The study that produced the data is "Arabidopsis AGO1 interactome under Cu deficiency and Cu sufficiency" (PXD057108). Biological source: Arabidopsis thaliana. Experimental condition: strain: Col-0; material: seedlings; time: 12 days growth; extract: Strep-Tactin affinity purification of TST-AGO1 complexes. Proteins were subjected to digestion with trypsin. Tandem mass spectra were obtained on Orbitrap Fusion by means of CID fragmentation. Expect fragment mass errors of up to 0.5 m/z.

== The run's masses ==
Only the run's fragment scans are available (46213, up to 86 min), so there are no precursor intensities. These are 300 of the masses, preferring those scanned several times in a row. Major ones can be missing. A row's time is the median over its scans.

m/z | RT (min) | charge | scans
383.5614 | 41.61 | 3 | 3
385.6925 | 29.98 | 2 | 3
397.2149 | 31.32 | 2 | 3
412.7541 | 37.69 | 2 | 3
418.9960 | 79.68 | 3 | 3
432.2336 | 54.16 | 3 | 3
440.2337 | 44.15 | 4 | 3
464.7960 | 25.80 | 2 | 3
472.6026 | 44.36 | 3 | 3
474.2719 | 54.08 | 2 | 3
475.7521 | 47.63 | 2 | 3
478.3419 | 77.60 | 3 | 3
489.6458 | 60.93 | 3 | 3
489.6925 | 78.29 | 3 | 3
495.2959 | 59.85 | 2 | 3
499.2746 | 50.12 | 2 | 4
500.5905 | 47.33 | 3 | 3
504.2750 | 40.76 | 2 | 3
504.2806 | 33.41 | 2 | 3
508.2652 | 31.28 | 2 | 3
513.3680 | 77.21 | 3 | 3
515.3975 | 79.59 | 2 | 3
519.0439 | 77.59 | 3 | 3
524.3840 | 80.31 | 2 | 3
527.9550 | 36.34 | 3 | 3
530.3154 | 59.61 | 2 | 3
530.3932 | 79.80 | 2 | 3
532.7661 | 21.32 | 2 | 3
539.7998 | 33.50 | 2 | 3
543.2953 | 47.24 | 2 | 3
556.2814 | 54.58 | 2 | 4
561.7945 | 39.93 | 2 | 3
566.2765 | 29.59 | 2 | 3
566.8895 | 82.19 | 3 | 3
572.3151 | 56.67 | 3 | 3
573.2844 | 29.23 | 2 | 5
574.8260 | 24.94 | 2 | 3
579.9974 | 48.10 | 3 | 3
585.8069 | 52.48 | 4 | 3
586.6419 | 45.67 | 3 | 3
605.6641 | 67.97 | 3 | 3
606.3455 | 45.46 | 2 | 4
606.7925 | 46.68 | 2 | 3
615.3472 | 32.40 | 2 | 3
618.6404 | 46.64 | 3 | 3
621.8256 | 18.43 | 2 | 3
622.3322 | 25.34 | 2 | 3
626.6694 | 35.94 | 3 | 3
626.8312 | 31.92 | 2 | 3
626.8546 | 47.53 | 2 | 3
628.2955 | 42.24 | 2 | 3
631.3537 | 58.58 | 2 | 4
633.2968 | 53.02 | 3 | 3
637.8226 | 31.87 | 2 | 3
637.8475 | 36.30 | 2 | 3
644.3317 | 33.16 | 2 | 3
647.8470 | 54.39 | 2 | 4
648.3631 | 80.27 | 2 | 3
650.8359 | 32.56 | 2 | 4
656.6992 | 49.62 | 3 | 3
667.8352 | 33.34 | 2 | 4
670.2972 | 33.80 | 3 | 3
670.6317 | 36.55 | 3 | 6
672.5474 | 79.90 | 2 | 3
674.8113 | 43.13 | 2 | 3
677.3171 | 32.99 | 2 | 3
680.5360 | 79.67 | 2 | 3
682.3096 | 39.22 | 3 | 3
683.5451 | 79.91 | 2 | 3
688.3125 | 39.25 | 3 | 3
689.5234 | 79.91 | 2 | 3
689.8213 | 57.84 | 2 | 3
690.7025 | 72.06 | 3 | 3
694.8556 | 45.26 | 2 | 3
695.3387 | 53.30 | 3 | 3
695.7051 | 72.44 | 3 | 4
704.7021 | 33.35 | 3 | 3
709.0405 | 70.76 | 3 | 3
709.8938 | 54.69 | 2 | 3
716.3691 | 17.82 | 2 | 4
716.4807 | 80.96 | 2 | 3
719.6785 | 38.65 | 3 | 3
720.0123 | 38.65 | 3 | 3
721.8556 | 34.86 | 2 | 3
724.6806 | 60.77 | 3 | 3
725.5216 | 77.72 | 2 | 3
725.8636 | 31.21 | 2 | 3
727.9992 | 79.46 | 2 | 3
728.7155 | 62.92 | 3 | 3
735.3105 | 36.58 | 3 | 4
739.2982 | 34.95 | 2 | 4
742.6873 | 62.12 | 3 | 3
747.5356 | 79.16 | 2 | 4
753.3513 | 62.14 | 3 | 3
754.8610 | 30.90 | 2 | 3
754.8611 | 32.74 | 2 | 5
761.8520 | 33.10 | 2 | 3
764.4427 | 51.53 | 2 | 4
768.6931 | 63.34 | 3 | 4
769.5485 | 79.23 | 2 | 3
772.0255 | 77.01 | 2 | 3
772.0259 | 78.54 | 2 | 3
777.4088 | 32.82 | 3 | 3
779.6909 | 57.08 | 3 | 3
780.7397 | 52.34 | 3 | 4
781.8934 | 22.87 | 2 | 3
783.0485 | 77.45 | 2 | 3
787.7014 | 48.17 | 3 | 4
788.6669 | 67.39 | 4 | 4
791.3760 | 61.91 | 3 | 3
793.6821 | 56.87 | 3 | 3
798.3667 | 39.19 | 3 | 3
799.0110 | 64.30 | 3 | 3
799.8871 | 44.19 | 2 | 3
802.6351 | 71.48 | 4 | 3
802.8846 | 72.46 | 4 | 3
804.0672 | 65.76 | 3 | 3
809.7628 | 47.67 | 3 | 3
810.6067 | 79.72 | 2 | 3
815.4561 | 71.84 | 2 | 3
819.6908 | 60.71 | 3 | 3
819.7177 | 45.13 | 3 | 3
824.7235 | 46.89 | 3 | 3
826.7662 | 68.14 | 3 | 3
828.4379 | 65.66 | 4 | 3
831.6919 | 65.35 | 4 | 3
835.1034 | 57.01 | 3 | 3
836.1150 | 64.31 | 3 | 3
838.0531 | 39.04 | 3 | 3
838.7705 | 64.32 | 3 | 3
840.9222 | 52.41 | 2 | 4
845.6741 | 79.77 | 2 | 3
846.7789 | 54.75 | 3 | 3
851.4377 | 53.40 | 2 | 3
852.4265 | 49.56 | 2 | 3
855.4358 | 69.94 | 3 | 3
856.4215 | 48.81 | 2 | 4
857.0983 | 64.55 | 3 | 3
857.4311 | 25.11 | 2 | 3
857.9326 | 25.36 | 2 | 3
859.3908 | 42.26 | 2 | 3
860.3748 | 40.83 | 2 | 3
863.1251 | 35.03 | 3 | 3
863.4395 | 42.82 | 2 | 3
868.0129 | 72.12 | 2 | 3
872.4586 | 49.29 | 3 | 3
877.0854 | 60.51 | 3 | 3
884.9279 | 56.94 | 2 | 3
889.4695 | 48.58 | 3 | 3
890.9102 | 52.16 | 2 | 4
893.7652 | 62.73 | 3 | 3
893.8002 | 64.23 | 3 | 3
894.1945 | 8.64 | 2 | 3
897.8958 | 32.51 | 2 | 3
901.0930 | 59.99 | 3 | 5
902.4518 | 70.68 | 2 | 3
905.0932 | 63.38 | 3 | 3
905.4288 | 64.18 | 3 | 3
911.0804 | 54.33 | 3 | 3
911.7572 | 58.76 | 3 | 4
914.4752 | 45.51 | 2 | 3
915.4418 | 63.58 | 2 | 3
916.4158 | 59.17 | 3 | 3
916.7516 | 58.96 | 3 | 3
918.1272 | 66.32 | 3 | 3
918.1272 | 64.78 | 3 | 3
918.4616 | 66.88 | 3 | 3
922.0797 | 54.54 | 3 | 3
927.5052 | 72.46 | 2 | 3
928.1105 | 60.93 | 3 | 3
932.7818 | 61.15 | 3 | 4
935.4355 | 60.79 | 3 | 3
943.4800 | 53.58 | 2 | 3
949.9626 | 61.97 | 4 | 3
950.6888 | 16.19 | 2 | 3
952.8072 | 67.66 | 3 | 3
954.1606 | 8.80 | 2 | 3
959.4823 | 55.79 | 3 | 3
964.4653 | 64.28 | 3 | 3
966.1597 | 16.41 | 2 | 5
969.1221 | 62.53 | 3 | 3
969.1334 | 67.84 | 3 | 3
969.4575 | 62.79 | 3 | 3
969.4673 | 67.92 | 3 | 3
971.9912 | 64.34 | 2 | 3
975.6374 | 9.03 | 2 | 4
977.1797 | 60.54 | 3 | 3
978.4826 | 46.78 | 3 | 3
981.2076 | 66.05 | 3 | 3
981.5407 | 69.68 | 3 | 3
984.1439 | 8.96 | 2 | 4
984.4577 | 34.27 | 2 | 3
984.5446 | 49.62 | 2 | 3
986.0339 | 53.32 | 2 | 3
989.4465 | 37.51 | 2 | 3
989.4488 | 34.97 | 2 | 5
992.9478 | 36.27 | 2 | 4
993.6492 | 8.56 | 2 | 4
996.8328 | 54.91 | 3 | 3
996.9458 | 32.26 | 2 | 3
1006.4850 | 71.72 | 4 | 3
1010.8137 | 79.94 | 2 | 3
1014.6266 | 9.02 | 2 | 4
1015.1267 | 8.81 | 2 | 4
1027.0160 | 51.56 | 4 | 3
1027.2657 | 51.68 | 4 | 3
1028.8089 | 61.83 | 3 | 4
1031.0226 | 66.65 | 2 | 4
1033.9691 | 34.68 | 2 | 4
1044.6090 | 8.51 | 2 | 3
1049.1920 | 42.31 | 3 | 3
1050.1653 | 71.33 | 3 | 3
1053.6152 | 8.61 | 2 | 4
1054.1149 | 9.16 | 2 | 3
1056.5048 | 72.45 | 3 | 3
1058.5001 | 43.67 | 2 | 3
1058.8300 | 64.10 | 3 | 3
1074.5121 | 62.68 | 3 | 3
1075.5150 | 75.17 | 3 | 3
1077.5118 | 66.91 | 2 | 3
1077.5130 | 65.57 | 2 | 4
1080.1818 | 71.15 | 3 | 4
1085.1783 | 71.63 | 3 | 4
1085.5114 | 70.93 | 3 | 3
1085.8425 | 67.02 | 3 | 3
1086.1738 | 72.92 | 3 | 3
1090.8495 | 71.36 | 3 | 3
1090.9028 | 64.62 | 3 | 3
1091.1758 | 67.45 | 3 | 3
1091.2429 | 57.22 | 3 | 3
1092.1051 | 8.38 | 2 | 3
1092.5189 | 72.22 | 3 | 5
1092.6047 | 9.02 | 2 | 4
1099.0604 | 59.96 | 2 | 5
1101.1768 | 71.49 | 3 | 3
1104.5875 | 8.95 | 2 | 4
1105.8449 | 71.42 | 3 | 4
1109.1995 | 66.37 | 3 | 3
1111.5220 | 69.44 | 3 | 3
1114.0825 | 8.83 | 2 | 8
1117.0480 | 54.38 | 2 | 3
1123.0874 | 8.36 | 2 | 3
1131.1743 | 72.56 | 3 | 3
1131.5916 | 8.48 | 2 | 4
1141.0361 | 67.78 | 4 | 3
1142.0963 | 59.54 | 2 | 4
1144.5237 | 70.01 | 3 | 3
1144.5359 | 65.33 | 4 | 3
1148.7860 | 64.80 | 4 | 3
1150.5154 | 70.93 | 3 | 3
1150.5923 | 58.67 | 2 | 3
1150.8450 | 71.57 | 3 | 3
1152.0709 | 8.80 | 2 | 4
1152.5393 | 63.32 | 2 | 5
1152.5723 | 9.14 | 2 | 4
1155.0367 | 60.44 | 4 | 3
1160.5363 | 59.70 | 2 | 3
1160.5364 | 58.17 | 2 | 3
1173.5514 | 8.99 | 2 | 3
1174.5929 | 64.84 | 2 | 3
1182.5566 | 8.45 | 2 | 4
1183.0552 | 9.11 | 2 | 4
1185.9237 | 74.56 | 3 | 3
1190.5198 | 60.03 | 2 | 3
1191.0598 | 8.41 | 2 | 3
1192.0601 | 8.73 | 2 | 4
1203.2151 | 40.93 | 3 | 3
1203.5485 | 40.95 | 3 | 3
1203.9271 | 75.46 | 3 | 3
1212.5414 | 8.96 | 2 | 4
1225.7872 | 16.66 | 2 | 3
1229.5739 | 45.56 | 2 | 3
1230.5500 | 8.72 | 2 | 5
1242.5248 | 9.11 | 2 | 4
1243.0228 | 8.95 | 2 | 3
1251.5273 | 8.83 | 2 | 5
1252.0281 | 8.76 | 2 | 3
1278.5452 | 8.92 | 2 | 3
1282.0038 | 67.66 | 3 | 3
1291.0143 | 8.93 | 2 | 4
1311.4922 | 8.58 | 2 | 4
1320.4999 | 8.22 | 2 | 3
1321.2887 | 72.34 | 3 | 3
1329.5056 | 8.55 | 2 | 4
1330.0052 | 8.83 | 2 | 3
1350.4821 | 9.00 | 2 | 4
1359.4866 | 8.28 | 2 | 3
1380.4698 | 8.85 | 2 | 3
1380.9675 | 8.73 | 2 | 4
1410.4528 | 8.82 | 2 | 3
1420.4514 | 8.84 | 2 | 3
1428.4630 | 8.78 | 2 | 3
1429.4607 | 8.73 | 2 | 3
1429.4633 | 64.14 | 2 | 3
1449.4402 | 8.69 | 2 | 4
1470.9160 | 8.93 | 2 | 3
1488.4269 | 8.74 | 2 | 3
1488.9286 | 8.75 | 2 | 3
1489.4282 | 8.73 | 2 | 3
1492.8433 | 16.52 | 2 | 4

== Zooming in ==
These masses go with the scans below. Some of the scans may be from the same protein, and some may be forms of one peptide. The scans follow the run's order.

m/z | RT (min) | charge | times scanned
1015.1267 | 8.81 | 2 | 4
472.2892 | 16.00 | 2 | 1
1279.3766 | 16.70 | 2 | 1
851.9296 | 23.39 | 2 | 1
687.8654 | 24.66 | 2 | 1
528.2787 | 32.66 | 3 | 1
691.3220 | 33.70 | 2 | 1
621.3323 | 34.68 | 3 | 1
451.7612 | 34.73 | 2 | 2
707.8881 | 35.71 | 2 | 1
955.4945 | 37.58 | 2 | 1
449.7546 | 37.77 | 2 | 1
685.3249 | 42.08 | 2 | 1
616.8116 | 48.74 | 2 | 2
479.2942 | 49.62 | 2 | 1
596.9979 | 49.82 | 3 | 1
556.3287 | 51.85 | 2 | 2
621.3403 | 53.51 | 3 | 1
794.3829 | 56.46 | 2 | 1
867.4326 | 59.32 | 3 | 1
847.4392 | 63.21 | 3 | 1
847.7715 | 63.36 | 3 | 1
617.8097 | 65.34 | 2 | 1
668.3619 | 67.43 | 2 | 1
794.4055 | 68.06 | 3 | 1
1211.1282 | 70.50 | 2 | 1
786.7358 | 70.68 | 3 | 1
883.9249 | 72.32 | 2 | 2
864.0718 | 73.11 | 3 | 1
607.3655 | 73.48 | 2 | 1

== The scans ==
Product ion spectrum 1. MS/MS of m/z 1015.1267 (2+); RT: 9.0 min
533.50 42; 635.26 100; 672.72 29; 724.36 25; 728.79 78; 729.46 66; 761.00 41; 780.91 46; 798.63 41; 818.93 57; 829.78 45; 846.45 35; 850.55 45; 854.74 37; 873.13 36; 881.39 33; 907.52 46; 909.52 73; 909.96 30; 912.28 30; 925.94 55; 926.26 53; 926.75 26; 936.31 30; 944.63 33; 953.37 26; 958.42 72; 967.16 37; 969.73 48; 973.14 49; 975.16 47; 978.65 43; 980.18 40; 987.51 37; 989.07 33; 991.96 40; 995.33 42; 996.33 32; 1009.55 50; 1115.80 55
Sequence: not identified

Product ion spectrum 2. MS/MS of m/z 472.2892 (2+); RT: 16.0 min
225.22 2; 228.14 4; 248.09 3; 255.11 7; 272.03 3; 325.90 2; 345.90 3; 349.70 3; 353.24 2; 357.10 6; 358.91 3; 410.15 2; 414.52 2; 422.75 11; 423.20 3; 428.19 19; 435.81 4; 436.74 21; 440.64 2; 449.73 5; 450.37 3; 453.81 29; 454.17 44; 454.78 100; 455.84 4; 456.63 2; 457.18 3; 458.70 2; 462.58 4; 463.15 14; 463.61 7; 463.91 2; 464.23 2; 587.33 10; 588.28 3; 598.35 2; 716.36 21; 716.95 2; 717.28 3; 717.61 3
Sequence: VKEIKNGR
Probability: 45%
Other possibilities: VKELKNGR, probability 45%
From: Chlorophyll a-b binding protein CP26, chloroplastic (LHCB5, Q9XF89) (or a close relative)
Explained peaks, taking the likeliest candidate: 228.14 is b2, 357.10 is b3, 422.75 is y7++, 457.18 is y4-NH3, 463.15 is parent-H2O++, 587.33 is y5, 588.28 is y5 iso1, 598.35 is b5, 716.36 is y6

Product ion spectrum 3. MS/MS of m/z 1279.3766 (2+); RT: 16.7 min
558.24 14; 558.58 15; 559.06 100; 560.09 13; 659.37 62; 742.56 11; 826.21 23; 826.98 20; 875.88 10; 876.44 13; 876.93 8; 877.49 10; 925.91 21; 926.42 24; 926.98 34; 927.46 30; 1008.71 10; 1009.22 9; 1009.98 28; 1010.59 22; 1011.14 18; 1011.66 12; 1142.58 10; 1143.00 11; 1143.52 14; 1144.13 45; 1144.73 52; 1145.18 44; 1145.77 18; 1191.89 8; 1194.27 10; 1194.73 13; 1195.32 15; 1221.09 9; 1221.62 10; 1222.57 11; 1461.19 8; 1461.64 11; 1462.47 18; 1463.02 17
Sequence: no peptide assigned

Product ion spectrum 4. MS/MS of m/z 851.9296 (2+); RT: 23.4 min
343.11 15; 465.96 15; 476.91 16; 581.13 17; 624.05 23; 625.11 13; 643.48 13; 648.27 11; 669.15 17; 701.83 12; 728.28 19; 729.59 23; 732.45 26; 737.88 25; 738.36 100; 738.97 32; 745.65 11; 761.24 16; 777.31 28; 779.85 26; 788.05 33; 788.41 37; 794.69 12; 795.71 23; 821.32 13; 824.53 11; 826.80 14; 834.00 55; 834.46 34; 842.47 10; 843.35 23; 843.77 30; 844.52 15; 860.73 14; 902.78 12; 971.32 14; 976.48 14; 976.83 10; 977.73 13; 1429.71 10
Sequence: ARDLLYKDHNSDQK
Probability: 98%
From: Mitochondrial outer membrane protein porin 1 (VDAC1, Q9SRH5)
Explained peaks: 343.11 is b3, 728.28 is y6, 729.59 is y12-H2O++, 732.45 is b6, 738.36 is y12++, 842.47 is b7-H2O, 860.73 is b7, 971.32 is y8

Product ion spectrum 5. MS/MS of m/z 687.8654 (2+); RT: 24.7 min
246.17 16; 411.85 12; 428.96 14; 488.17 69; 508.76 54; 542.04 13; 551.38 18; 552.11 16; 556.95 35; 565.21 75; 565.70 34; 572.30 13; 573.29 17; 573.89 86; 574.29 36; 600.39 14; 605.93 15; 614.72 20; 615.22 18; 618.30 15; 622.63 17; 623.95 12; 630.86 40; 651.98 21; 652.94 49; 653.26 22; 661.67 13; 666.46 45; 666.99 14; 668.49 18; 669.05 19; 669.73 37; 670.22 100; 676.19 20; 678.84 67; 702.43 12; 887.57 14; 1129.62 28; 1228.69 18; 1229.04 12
Sequence: GSKREEAEEIVK
Probability: 99%
From: Small ribosomal subunit protein mS78 (rPPR3a) (At1g55890, Q9LG23)
Explained peaks: 246.17 is y2, 488.17 is y4, 508.76 is b9++, 552.11 is y9++, 600.39 is y5-NH3, 678.84 is parent-H2O++, 887.57 is b8, 1129.62 is b10, 1228.69 is b11

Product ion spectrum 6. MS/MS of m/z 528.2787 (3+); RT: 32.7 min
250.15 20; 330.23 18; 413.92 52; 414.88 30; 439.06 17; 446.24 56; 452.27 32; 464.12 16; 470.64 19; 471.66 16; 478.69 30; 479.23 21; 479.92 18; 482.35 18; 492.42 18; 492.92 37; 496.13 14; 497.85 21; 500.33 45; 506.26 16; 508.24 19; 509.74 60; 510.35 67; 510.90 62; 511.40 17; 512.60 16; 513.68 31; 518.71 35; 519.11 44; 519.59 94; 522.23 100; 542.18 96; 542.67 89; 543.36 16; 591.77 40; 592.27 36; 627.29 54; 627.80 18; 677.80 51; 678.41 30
Sequence: DLTAVGSPENAPAKGR
Probability: 90%
From: Pyrophosphate--fructose 6-phosphate 1-phosphotransferase subunit beta 1 (PFP-BETA1, Q8W4M5)
Explained peaks: 330.23 is b3, 470.64 is y9++, 482.35 is b5-H2O, 492.92 is b10++, 500.33 is b5, 510.35 is y5-H2O, 513.68 is y10++, 522.23 is parent-H2O+++, 542.18 is y11++, 591.77 is y12++, 627.29 is y13++, 677.80 is y14++

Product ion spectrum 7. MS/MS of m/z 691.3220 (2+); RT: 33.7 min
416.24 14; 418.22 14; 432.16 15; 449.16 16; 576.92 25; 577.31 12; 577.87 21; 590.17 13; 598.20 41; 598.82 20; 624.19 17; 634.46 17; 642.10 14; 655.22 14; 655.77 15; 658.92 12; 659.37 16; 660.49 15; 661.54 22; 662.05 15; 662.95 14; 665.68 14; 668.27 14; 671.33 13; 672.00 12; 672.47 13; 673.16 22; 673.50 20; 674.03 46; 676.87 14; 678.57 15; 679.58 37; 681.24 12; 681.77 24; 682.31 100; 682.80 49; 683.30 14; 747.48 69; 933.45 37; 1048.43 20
Sequence: VSFDGESQNGSVR
Probability: 99%
From: DNA-directed RNA polymerase II protein (AXX17_At4g09630, A0A178UT43)
Explained peaks: 418.22 is y4, 449.16 is b4, 598.20 is y11++, 682.31 is parent-H2O++, 747.48 is y7, 933.45 is y9, 1048.43 is y10

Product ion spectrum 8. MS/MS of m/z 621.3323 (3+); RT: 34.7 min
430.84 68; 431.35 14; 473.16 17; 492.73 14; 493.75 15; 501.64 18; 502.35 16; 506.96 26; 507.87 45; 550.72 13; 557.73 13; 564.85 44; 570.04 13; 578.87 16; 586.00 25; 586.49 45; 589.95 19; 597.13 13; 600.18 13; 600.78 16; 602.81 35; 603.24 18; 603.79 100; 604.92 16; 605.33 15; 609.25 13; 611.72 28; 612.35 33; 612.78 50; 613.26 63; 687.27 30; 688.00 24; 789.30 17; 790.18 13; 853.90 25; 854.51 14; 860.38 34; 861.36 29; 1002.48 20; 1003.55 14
Sequence: LKYPLTQSAPSTQNSAR
Probability: 60%
Other possibilities: anything else, probability 40%
From: Dem-like protein (At4g33400, Q9SZB7), if the peptide is right
Explained peaks: 430.84 is y8++, 502.35 is b4, 550.72 is b10++, 860.38 is y8, 1002.48 is b9, 1003.55 is b9 iso1

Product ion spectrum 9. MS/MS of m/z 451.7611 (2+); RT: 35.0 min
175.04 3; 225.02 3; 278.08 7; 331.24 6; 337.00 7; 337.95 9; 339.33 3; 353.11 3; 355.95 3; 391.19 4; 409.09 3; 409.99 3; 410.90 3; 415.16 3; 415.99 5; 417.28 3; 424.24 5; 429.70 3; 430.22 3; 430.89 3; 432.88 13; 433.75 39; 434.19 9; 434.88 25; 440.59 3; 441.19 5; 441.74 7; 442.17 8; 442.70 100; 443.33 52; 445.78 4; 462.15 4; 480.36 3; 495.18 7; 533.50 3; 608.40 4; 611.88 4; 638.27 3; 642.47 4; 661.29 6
Sequence: QIQAAIMK
Probability: 98%
From: Vacuolar-sorting protein BRO1 (BRO1, F4HXZ1)
Explained peaks: 225.02 is b2-NH3, 278.08 is y2, 353.11 is b3-NH3, 391.19 is y3, 424.24 is b4-NH3, 441.19 is b4, 442.70 is parent-H2O++, 462.15 is y4, 495.18 is b5-NH3, 661.29 is y6

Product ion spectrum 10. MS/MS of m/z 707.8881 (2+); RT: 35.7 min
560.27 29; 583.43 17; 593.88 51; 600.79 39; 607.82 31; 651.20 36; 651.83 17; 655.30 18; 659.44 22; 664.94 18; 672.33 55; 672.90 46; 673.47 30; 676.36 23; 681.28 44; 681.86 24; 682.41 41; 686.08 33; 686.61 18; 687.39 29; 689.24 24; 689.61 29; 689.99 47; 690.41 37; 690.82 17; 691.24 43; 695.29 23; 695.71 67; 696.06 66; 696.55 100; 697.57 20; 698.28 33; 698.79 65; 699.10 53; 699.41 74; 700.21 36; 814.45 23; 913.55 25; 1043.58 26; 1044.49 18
Sequence: SLTSLVNGERNPK
Probability: 90%
From: Small ribosomal subunit protein mS78 (rPPR3a) (At1g55890, Q9LG23)
Explained peaks: 583.43 is b6-H2O, 607.82 is y11++, 698.79 is parent-H2O++, 814.45 is y7, 913.55 is y8

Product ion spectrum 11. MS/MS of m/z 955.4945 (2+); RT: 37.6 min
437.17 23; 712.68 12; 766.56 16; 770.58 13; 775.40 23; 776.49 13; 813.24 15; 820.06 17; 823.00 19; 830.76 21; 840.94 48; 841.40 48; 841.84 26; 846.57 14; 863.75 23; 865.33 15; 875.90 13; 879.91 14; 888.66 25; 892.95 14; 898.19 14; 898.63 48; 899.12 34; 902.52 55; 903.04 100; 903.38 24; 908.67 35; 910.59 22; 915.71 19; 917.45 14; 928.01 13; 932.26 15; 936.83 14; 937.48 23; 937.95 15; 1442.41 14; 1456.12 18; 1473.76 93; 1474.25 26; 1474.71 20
Sequence: VLSHPQALAQC(+57.02)ENTLTK
Probability: 90%
From: Arogenate dehydratase/prephenate dehydratase 2, chloroplastic (ADT2, Q9SSE7)
Explained peaks: 437.17 is b4, 775.40 is b14++, 846.57 is b8, 865.33 is y7, 917.45 is b9, 1473.76 is y13

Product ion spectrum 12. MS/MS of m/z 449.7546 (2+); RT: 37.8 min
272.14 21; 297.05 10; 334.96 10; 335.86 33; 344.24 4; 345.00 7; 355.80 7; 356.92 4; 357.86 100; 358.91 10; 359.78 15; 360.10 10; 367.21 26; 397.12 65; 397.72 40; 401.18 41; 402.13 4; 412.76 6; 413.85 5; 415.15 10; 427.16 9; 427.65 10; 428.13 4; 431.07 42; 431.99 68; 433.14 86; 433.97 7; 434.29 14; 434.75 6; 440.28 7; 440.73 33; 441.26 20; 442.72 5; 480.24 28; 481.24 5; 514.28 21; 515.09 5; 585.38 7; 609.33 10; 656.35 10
Sequence: EIAALEPR
Probability: 99%
From: Putative MO25-like protein At5g47540 (At5g47540, Q9FGK3)
Explained peaks: 272.14 is y2, 367.21 is b4-H2O, 401.18 is y3, 402.13 is y3 iso1, 440.73 is parent-H2O++, 480.24 is b5-H2O, 481.24 is b5-H2O iso1, 514.28 is y4, 515.09 is y4 iso1, 585.38 is y5, 609.33 is b6-H2O, 656.35 is y6

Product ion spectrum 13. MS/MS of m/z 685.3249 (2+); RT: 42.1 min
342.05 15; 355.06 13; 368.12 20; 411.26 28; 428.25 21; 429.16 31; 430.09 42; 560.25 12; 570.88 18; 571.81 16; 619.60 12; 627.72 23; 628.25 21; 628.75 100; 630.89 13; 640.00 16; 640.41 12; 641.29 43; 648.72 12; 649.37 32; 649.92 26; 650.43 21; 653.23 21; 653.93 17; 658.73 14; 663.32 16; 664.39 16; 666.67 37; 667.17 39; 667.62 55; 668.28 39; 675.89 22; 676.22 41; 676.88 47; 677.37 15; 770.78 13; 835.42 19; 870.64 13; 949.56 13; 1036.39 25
Sequence: YGLSNGESGGMLGK
Probability: 90%
From: Protein phosphatase 1 regulatory inhibitor subunit PPP1R8 homolog (At5g47790, Q9FIK2)
Explained peaks: 649.37 is y7, 676.22 is parent-H2O++, 835.42 is y9, 949.56 is y10, 1036.39 is y11 or b11-NH3

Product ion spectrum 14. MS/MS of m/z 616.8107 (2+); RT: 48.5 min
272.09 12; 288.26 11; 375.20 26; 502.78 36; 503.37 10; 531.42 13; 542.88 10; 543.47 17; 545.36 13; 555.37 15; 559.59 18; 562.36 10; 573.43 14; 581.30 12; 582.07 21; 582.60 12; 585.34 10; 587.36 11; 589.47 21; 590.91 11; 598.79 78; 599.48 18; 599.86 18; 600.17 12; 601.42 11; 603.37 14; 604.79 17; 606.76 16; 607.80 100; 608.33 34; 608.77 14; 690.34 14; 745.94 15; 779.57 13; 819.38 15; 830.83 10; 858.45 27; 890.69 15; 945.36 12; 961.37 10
Sequence: (+42.01)-SAAAAETDVSLR
Probability: 99%
From: Phosphatidylcholine:diacylglycerol cholinephosphotransferase 1 (ROD1, Q9LVZ7)
Explained peaks: 272.09 is b3, 288.26 is y2, 375.20 is y3, 543.47 is b6 or y11-H2O++, 589.47 is y5, 607.80 is parent-H2O++, 690.34 is y6, 819.38 is y7, 858.45 is b9, 890.69 is y8, 945.36 is b10, 961.37 is y9

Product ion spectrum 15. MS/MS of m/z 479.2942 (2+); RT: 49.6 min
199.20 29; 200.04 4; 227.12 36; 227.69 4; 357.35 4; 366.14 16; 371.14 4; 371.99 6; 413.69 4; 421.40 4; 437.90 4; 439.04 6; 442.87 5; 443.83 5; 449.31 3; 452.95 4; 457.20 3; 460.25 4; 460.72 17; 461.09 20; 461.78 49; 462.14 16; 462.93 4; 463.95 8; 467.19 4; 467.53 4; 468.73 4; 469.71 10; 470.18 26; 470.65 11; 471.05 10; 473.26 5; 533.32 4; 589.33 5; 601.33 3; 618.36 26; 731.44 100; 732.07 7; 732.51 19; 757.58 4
Sequence: LLITC(+57.02)LPK
Probability: 85%
Other possibilities: anything else, probability 15%
From: Putative MO25-like protein At5g47540 (At5g47540, Q9FGK3)
Explained peaks: 199.20 is a2, 227.12 is b2, 357.35 is y3, 366.14 is y6++, 470.18 is parent-H2O++, 618.36 is y5, 731.44 is y6

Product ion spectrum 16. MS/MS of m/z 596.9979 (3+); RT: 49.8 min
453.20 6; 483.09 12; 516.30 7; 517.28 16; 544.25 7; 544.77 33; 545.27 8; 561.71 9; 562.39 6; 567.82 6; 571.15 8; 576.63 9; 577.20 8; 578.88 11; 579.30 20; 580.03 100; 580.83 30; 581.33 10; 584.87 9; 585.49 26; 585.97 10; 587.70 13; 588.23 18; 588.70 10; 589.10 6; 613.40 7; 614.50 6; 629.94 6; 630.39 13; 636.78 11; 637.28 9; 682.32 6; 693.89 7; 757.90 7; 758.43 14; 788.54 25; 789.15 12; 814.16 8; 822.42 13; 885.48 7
Sequence: KQFGAPLAAFQLNQQK
Probability: 99%
From: Acyl-coenzyme A oxidase 4, peroxisomal (ACX4, Q96329)
Explained peaks: 516.30 is b10++, 517.28 is y4, 580.03 is b11++, 613.40 is y5-NH3, 630.39 is y5, 636.78 is b12++, 758.43 is y6

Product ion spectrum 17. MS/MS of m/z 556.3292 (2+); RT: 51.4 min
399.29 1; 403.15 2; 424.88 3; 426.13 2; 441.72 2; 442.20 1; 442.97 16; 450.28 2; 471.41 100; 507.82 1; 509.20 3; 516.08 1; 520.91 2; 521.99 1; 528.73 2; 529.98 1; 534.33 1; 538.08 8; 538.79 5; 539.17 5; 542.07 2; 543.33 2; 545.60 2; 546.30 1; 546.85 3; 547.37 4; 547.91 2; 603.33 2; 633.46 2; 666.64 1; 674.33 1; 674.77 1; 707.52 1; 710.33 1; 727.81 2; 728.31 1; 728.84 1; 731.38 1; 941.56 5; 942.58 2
Sequence: GIPLQSIVER
Probability: 95%
From: Zinc finger CCCH domain-containing protein 16 (CG1, Q9FWS3)
Explained peaks: 471.41 is y8++, 509.20 is b5, 547.37 is parent-H2O++, 603.33 is y5, 941.56 is y8, 942.58 is y8 iso1

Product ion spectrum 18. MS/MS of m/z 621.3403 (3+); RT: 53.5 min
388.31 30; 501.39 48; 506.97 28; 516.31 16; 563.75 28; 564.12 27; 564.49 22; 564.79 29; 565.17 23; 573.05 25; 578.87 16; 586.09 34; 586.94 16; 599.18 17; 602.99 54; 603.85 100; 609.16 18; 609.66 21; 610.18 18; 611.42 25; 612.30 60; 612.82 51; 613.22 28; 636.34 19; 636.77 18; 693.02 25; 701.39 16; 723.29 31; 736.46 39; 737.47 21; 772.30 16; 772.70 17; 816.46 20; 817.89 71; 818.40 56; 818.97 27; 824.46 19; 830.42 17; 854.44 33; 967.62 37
Sequence: AGVYSLEVVKDGQILDR
Probability: 99%
From: Protein phosphatase 1 regulatory inhibitor subunit PPP1R8 homolog (At5g47790, Q9FIK2)
Explained peaks: 516.31 is y4, 578.87 is y15+++, 636.34 is y11++, 693.02 is y12++, 701.39 is y6, 736.46 is y13++, 816.46 is y7, 817.89 is y14++

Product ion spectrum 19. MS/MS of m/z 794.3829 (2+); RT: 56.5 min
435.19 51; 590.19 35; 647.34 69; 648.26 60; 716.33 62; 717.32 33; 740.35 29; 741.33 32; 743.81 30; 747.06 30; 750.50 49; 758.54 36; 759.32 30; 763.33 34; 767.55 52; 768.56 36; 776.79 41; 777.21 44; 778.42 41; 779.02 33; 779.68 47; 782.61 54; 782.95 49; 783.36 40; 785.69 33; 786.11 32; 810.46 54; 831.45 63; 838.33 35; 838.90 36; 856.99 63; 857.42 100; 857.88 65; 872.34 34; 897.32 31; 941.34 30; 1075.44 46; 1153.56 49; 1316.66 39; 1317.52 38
Sequence: TGIYDDLYGGDSLAK
Probability: 90%
From: Protein phosphatase 1 regulatory inhibitor subunit PPP1R8 homolog (At5g47790, Q9FIK2)
Explained peaks: 435.19 is b4, 647.34 is y7, 743.81 is y14++, 785.69 is parent-H2O++, 810.46 is y8, 941.34 is b8, 1153.56 is y11, 1316.66 is y12, 1317.52 is y12 iso1

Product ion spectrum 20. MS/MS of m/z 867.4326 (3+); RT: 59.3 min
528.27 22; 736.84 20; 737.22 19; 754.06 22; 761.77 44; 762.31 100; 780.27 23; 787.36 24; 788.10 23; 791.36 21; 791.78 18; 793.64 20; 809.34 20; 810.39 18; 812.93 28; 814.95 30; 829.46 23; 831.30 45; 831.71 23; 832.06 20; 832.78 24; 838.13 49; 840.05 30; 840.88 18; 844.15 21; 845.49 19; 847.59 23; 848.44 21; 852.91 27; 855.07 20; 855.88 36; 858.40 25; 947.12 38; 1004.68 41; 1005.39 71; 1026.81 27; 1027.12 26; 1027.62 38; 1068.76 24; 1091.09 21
Sequence: GTNFQC(+57.02)FATTGDGSIVVGSLDGKIR
Probability: 90%
From: Dem-like protein (At4g33400, Q9SZB7)
Explained peaks: 736.84 is y15++, 787.36 is y16++, 788.10 is y7, 838.13 is y17++ or b7-NH3, 855.07 is b7, 947.12 is y19++, 1026.81 is y20++, 1091.09 is y21++

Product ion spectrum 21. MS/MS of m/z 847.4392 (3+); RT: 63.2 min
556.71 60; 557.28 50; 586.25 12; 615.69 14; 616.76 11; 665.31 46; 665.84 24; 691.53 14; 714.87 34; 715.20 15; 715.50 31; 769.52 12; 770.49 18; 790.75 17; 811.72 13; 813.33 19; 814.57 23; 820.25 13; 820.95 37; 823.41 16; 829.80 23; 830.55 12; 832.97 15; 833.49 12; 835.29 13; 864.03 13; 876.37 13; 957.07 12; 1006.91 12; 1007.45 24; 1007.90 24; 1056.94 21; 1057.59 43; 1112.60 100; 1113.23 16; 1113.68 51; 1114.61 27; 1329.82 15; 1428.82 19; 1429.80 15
Sequence: LFPGLYGQPSVAVVPDQDAPSSAPK
Probability: 90%
From: Pyrophosphate--fructose 6-phosphate 1-phosphotransferase subunit beta 1 (PFP-BETA1, Q8W4M5)
Explained peaks: 556.71 is y11++, 586.25 is y6, 665.31 is b13++, 691.53 is b6 or y14++, 714.87 is b14++, 820.95 is b16++, 832.97 is y17++, 876.37 is b8 or b17-H2O++, 1007.45 is y20++, 1112.60 is y11, 1329.82 is b13, 1428.82 is b14, 1429.80 is b14 iso1

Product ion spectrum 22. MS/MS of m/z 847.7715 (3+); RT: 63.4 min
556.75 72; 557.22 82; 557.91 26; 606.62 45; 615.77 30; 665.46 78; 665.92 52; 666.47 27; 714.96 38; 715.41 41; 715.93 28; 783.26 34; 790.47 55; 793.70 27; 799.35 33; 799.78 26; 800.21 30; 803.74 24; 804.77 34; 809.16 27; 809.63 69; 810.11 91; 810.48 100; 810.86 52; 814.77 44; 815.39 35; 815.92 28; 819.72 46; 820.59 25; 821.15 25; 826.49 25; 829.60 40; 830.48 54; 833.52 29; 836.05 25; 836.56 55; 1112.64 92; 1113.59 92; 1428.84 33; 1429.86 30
Sequence: LFPGLYGQPSVAVVPDQ(+0.98)DAPSSAPK
Probability: 25%
Other possibilities: LFPGLYGQPSVAVVPDQDAPSSAPK selected as M+1, probability 25%; anything else, probability 50%
From: Pyrophosphate--fructose 6-phosphate 1-phosphotransferase subunit beta 1 (PFP-BETA1, Q8W4M5), if the peptide is right
Explained peaks, taking the likeliest candidate: 615.77 is b12++, 665.46 is b13++, 714.96 is b14++, 821.15 is b16++, 833.52 is y17++, 1428.84 is b14, 1429.86 is b14 iso1

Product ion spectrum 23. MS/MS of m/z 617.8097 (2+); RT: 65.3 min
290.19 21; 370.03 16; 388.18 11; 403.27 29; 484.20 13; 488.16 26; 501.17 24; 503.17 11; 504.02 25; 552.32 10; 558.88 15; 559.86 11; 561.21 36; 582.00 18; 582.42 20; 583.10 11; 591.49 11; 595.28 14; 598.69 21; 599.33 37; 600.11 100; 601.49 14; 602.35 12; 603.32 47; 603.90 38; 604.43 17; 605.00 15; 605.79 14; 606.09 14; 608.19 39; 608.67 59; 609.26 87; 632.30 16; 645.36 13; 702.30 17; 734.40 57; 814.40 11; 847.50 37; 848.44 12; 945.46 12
Sequence: DNSALMSILDR
Probability: 99%
From: Vacuolar-sorting protein BRO1 (BRO1, F4HXZ1)
Explained peaks: 290.19 is y2, 388.18 is b4, 403.27 is y3, 484.20 is b5-NH3, 501.17 is b5, 603.32 is y5, 609.26 is parent-H2O++, 632.30 is b6, 702.30 is b7-NH3, 734.40 is y6, 814.40 is b8-H2O, 847.50 is y7, 848.44 is y7 iso1, 945.46 is b9

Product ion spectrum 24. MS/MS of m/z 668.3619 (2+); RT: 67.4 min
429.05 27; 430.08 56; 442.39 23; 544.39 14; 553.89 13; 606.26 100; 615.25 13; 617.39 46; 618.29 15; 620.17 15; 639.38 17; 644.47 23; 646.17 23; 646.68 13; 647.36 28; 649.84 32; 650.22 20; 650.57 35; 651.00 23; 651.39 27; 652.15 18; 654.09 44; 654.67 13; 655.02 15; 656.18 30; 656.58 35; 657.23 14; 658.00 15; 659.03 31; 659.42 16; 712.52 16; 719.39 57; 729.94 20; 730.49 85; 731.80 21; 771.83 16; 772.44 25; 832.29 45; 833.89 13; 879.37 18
Sequence: ATFALLLPAMC(+57.02)K
Probability: 90%
From: Small ribosomal subunit protein mS78 (rPPR3a) (At1g55890, Q9LG23)
Explained peaks: 606.26 is y5, 617.39 is b6, 618.29 is b6 iso1, 659.03 is parent-H2O++, 712.52 is b7-H2O, 719.39 is y6, 730.49 is b7, 832.29 is y7

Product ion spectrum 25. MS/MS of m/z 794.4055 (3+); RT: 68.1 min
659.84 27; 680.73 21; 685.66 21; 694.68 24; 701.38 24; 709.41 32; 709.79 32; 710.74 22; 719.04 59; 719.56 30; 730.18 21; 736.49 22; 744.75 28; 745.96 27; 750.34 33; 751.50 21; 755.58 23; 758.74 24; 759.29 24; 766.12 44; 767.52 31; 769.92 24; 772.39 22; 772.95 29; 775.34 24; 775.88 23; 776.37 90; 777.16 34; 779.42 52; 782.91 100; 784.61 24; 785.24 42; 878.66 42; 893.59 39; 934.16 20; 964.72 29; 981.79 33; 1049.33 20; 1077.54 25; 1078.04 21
Sequence: LPPPPDASDEEAVVAYNTLLNR
Probability: 60%
Other possibilities: anything else, probability 40%
From: Protein phosphatase 1 regulatory inhibitor subunit PPP1R8 homolog (At5g47790, Q9FIK2), if the peptide is right
Explained peaks: 659.84 is b13++, 709.79 is b14++, 775.34 is b8, 893.59 is y7, 934.16 is b18++

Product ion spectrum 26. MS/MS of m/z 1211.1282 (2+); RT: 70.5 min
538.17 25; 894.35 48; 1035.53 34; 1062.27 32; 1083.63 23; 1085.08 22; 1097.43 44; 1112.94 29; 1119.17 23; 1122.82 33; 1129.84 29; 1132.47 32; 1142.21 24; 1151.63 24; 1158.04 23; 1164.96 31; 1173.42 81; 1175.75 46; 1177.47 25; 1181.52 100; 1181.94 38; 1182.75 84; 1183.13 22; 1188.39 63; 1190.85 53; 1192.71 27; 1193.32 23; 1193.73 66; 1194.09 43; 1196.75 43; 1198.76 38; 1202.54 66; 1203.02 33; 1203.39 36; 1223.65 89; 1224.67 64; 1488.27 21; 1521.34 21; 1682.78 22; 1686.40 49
Sequence: QGIPLITGRFDSLEQLDEFSR
Probability: 90%
From: Cytochrome b559 subunit alpha (psbE, P56779)
Explained peaks: 538.17 is y4, 894.35 is y7, 1062.27 is y18++, 1083.63 is b10, 1198.76 is b11, 1202.54 is parent-H2O++, 1203.02 is parent-NH3++, 1223.65 is y10, 1224.67 is y10 iso1

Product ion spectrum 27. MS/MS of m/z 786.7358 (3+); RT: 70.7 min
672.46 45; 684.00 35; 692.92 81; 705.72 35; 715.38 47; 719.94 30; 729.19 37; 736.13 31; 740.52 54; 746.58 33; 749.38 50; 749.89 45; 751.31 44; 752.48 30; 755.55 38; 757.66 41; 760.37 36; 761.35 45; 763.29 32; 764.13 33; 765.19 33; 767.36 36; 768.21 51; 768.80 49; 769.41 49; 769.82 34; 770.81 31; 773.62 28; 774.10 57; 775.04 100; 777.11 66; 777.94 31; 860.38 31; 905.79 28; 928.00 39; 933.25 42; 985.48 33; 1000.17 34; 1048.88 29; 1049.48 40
Sequence: no confident match

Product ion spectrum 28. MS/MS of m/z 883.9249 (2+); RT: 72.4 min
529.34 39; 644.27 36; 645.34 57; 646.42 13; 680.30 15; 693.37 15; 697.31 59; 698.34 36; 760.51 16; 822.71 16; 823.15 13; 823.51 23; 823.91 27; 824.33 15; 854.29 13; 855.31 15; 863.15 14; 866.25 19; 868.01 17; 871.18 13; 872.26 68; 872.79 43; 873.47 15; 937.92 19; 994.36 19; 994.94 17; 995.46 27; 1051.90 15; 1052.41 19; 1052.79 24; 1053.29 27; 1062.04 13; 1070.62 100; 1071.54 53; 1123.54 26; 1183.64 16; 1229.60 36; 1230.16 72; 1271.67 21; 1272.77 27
Sequence: WNPGEIPEQAPPDAFV
Probability: 90%
From: Zinc finger CCCH domain-containing protein 16 (CG1, Q9FWS3)
Explained peaks: 645.34 is y6, 646.42 is y6 iso1, 680.30 is b6-NH3, 697.31 is b6, 1070.62 is y10, 1071.54 is y10 iso1, 1183.64 is y11

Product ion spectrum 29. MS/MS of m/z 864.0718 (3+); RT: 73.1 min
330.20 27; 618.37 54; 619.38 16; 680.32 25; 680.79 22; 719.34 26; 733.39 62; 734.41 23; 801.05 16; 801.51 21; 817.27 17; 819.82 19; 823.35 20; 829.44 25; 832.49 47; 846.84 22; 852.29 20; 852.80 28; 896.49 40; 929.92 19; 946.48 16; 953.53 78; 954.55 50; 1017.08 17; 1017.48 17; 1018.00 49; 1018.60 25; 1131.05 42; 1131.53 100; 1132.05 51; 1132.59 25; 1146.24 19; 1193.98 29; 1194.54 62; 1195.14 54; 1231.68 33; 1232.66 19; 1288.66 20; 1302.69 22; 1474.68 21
Sequence: SEIPEYLNGEVAGDYGYDPFGLGK
Probability: 99%
From: Chlorophyll a-b binding protein CP26, chloroplastic (LHCB5, Q9XF89)
Explained peaks: 330.20 is b3, 618.37 is y6, 619.38 is y6 iso1, 680.32 is y13++ or b13++, 719.34 is b6, 733.39 is y7, 734.41 is y7 iso1, 819.82 is b15++, 823.35 is y16++, 832.49 is b7, 896.49 is y8, 946.48 is b8, 953.53 is y9, 954.55 is y9 iso1, 1018.00 is y19++, 1131.05 is y21++, 1194.54 is b22++, 1231.68 is y11 or b11, 1288.66 is y12, 1302.69 is b12, 1474.68 is b14

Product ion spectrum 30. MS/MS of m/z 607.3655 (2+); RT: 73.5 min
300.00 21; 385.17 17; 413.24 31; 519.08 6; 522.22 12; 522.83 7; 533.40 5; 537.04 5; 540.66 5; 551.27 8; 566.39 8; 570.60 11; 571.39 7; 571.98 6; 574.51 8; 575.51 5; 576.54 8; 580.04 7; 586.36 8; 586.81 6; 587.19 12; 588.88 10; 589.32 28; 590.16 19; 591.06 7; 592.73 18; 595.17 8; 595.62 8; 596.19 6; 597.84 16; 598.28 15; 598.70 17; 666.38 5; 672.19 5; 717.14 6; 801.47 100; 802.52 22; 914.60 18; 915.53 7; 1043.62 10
Sequence: GLELPLSLMLK
Probability: 90%
From: hypothetical protein (AXX17_At2g31170, A0A178VQZ0)
Explained peaks: 385.17 is a4, 413.24 is b4, 522.22 is y9++, 598.70 is parent-H2O++, 801.47 is y7, 802.52 is y7 iso1, 914.60 is y8, 915.53 is y8 iso1, 1043.62 is y9

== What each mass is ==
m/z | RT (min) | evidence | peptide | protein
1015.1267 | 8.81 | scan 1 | unassigned | -
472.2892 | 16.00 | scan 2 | VKEIKNGR (I or L uncertain) | LHCB5 (or a close relative)
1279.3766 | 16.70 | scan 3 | unassigned | -
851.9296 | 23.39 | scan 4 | ARDLLYKDHNSDQK | VDAC1
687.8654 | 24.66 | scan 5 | GSKREEAEEIVK | At1g55890
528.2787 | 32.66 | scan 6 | DLTAVGSPENAPAKGR | PFP-BETA1
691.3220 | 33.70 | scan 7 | VSFDGESQNGSVR | DNA-directed RNA polymerase II protein (A0A178UT43)
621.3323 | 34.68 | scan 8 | LKYPLTQSAPSTQNSAR (uncertain) | Dem-like protein (Q9SZB7), if the peptide is right
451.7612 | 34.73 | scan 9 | QIQAAIMK | BRO1
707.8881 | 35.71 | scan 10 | SLTSLVNGERNPK | At1g55890
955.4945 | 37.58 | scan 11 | VLSHPQALAQC(+57.02)ENTLTK | ADT2
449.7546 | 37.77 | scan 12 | EIAALEPR | At5g47540
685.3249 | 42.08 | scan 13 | YGLSNGESGGMLGK | At5g47790
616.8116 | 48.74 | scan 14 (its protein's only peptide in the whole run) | (+42.01)-SAAAAETDVSLR | ROD1 (rests on one peptide)
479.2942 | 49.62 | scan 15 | LLITC(+57.02)LPK | At5g47540
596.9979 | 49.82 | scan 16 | KQFGAPLAAFQLNQQK | ACX4
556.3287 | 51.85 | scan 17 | GIPLQSIVER | CG1
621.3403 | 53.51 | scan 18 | AGVYSLEVVKDGQILDR | At5g47790
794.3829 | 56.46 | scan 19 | TGIYDDLYGGDSLAK | At5g47790
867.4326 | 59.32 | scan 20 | GTNFQC(+57.02)FATTGDGSIVVGSLDGKIR | Dem-like protein (Q9SZB7)
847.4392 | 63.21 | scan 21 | LFPGLYGQPSVAVVPDQDAPSSAPK | PFP-BETA1
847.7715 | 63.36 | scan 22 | LFPGLYGQPSVAVVPDQ(+0.98)DAPSSAPK (only a guess) | PFP-BETA1, if the peptide is right
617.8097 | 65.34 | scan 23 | DNSALMSILDR | BRO1
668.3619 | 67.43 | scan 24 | ATFALLLPAMC(+57.02)K | At1g55890
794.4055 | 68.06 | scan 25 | LPPPPDASDEEAVVAYNTLLNR (uncertain) | At5g47790, if the peptide is right
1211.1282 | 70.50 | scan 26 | QGIPLITGRFDSLEQLDEFSR | psbE
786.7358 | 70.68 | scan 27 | unassigned | -
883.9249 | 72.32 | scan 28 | WNPGEIPEQAPPDAFV | CG1
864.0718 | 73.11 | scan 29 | SEIPEYLNGEVAGDYGYDPFGLGK | LHCB5
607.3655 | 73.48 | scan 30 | GLELPLSLMLK | hypothetical protein (A0A178VQZ0)

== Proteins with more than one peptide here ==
- Scans 2 and 29: 2 peptides of Chlorophyll a-b binding protein CP26, chloroplastic (LHCB5, Q9XF89). These scans cover residues 79-102 and 223-230 of its 280 residues. 1 of the peptides could also come from a close relative.
- Scans 5, 10 and 24: 3 peptides of Small ribosomal subunit protein mS78 (rPPR3a) (At1g55890, Q9LG23). These scans cover residues 43-55, 321-332 and 368-379 of its 398 residues.
- Scans 6 and 21: 2 peptides of Pyrophosphate--fructose 6-phosphate 1-phosphotransferase subunit beta 1 (PFP-BETA1, Q8W4M5). These scans cover residues 10-25 and 71-95 of its 566 residues. Scan 22 may belong here too.
- Scans 9 and 23: 2 peptides of Vacuolar-sorting protein BRO1 (BRO1, F4HXZ1). These scans cover residues 527-537 and 664-671 of its 846 residues.
- Scans 12 and 15: 2 peptides of Putative MO25-like protein At5g47540 (At5g47540, Q9FGK3). These scans cover residues 86-93 and 333-340 of its 343 residues.
- Scans 13, 18 and 19: 3 peptides of Protein phosphatase 1 regulatory inhibitor subunit PPP1R8 homolog (At5g47790, Q9FIK2). These scans cover residues 63-79, 204-217 and 322-336 of its 369 residues. Scan 25 may belong here too.
- Scans 17 and 28: 2 peptides of Zinc finger CCCH domain-containing protein 16 (CG1, Q9FWS3). These scans cover residues 161-170 and 420-435 of its 435 residues.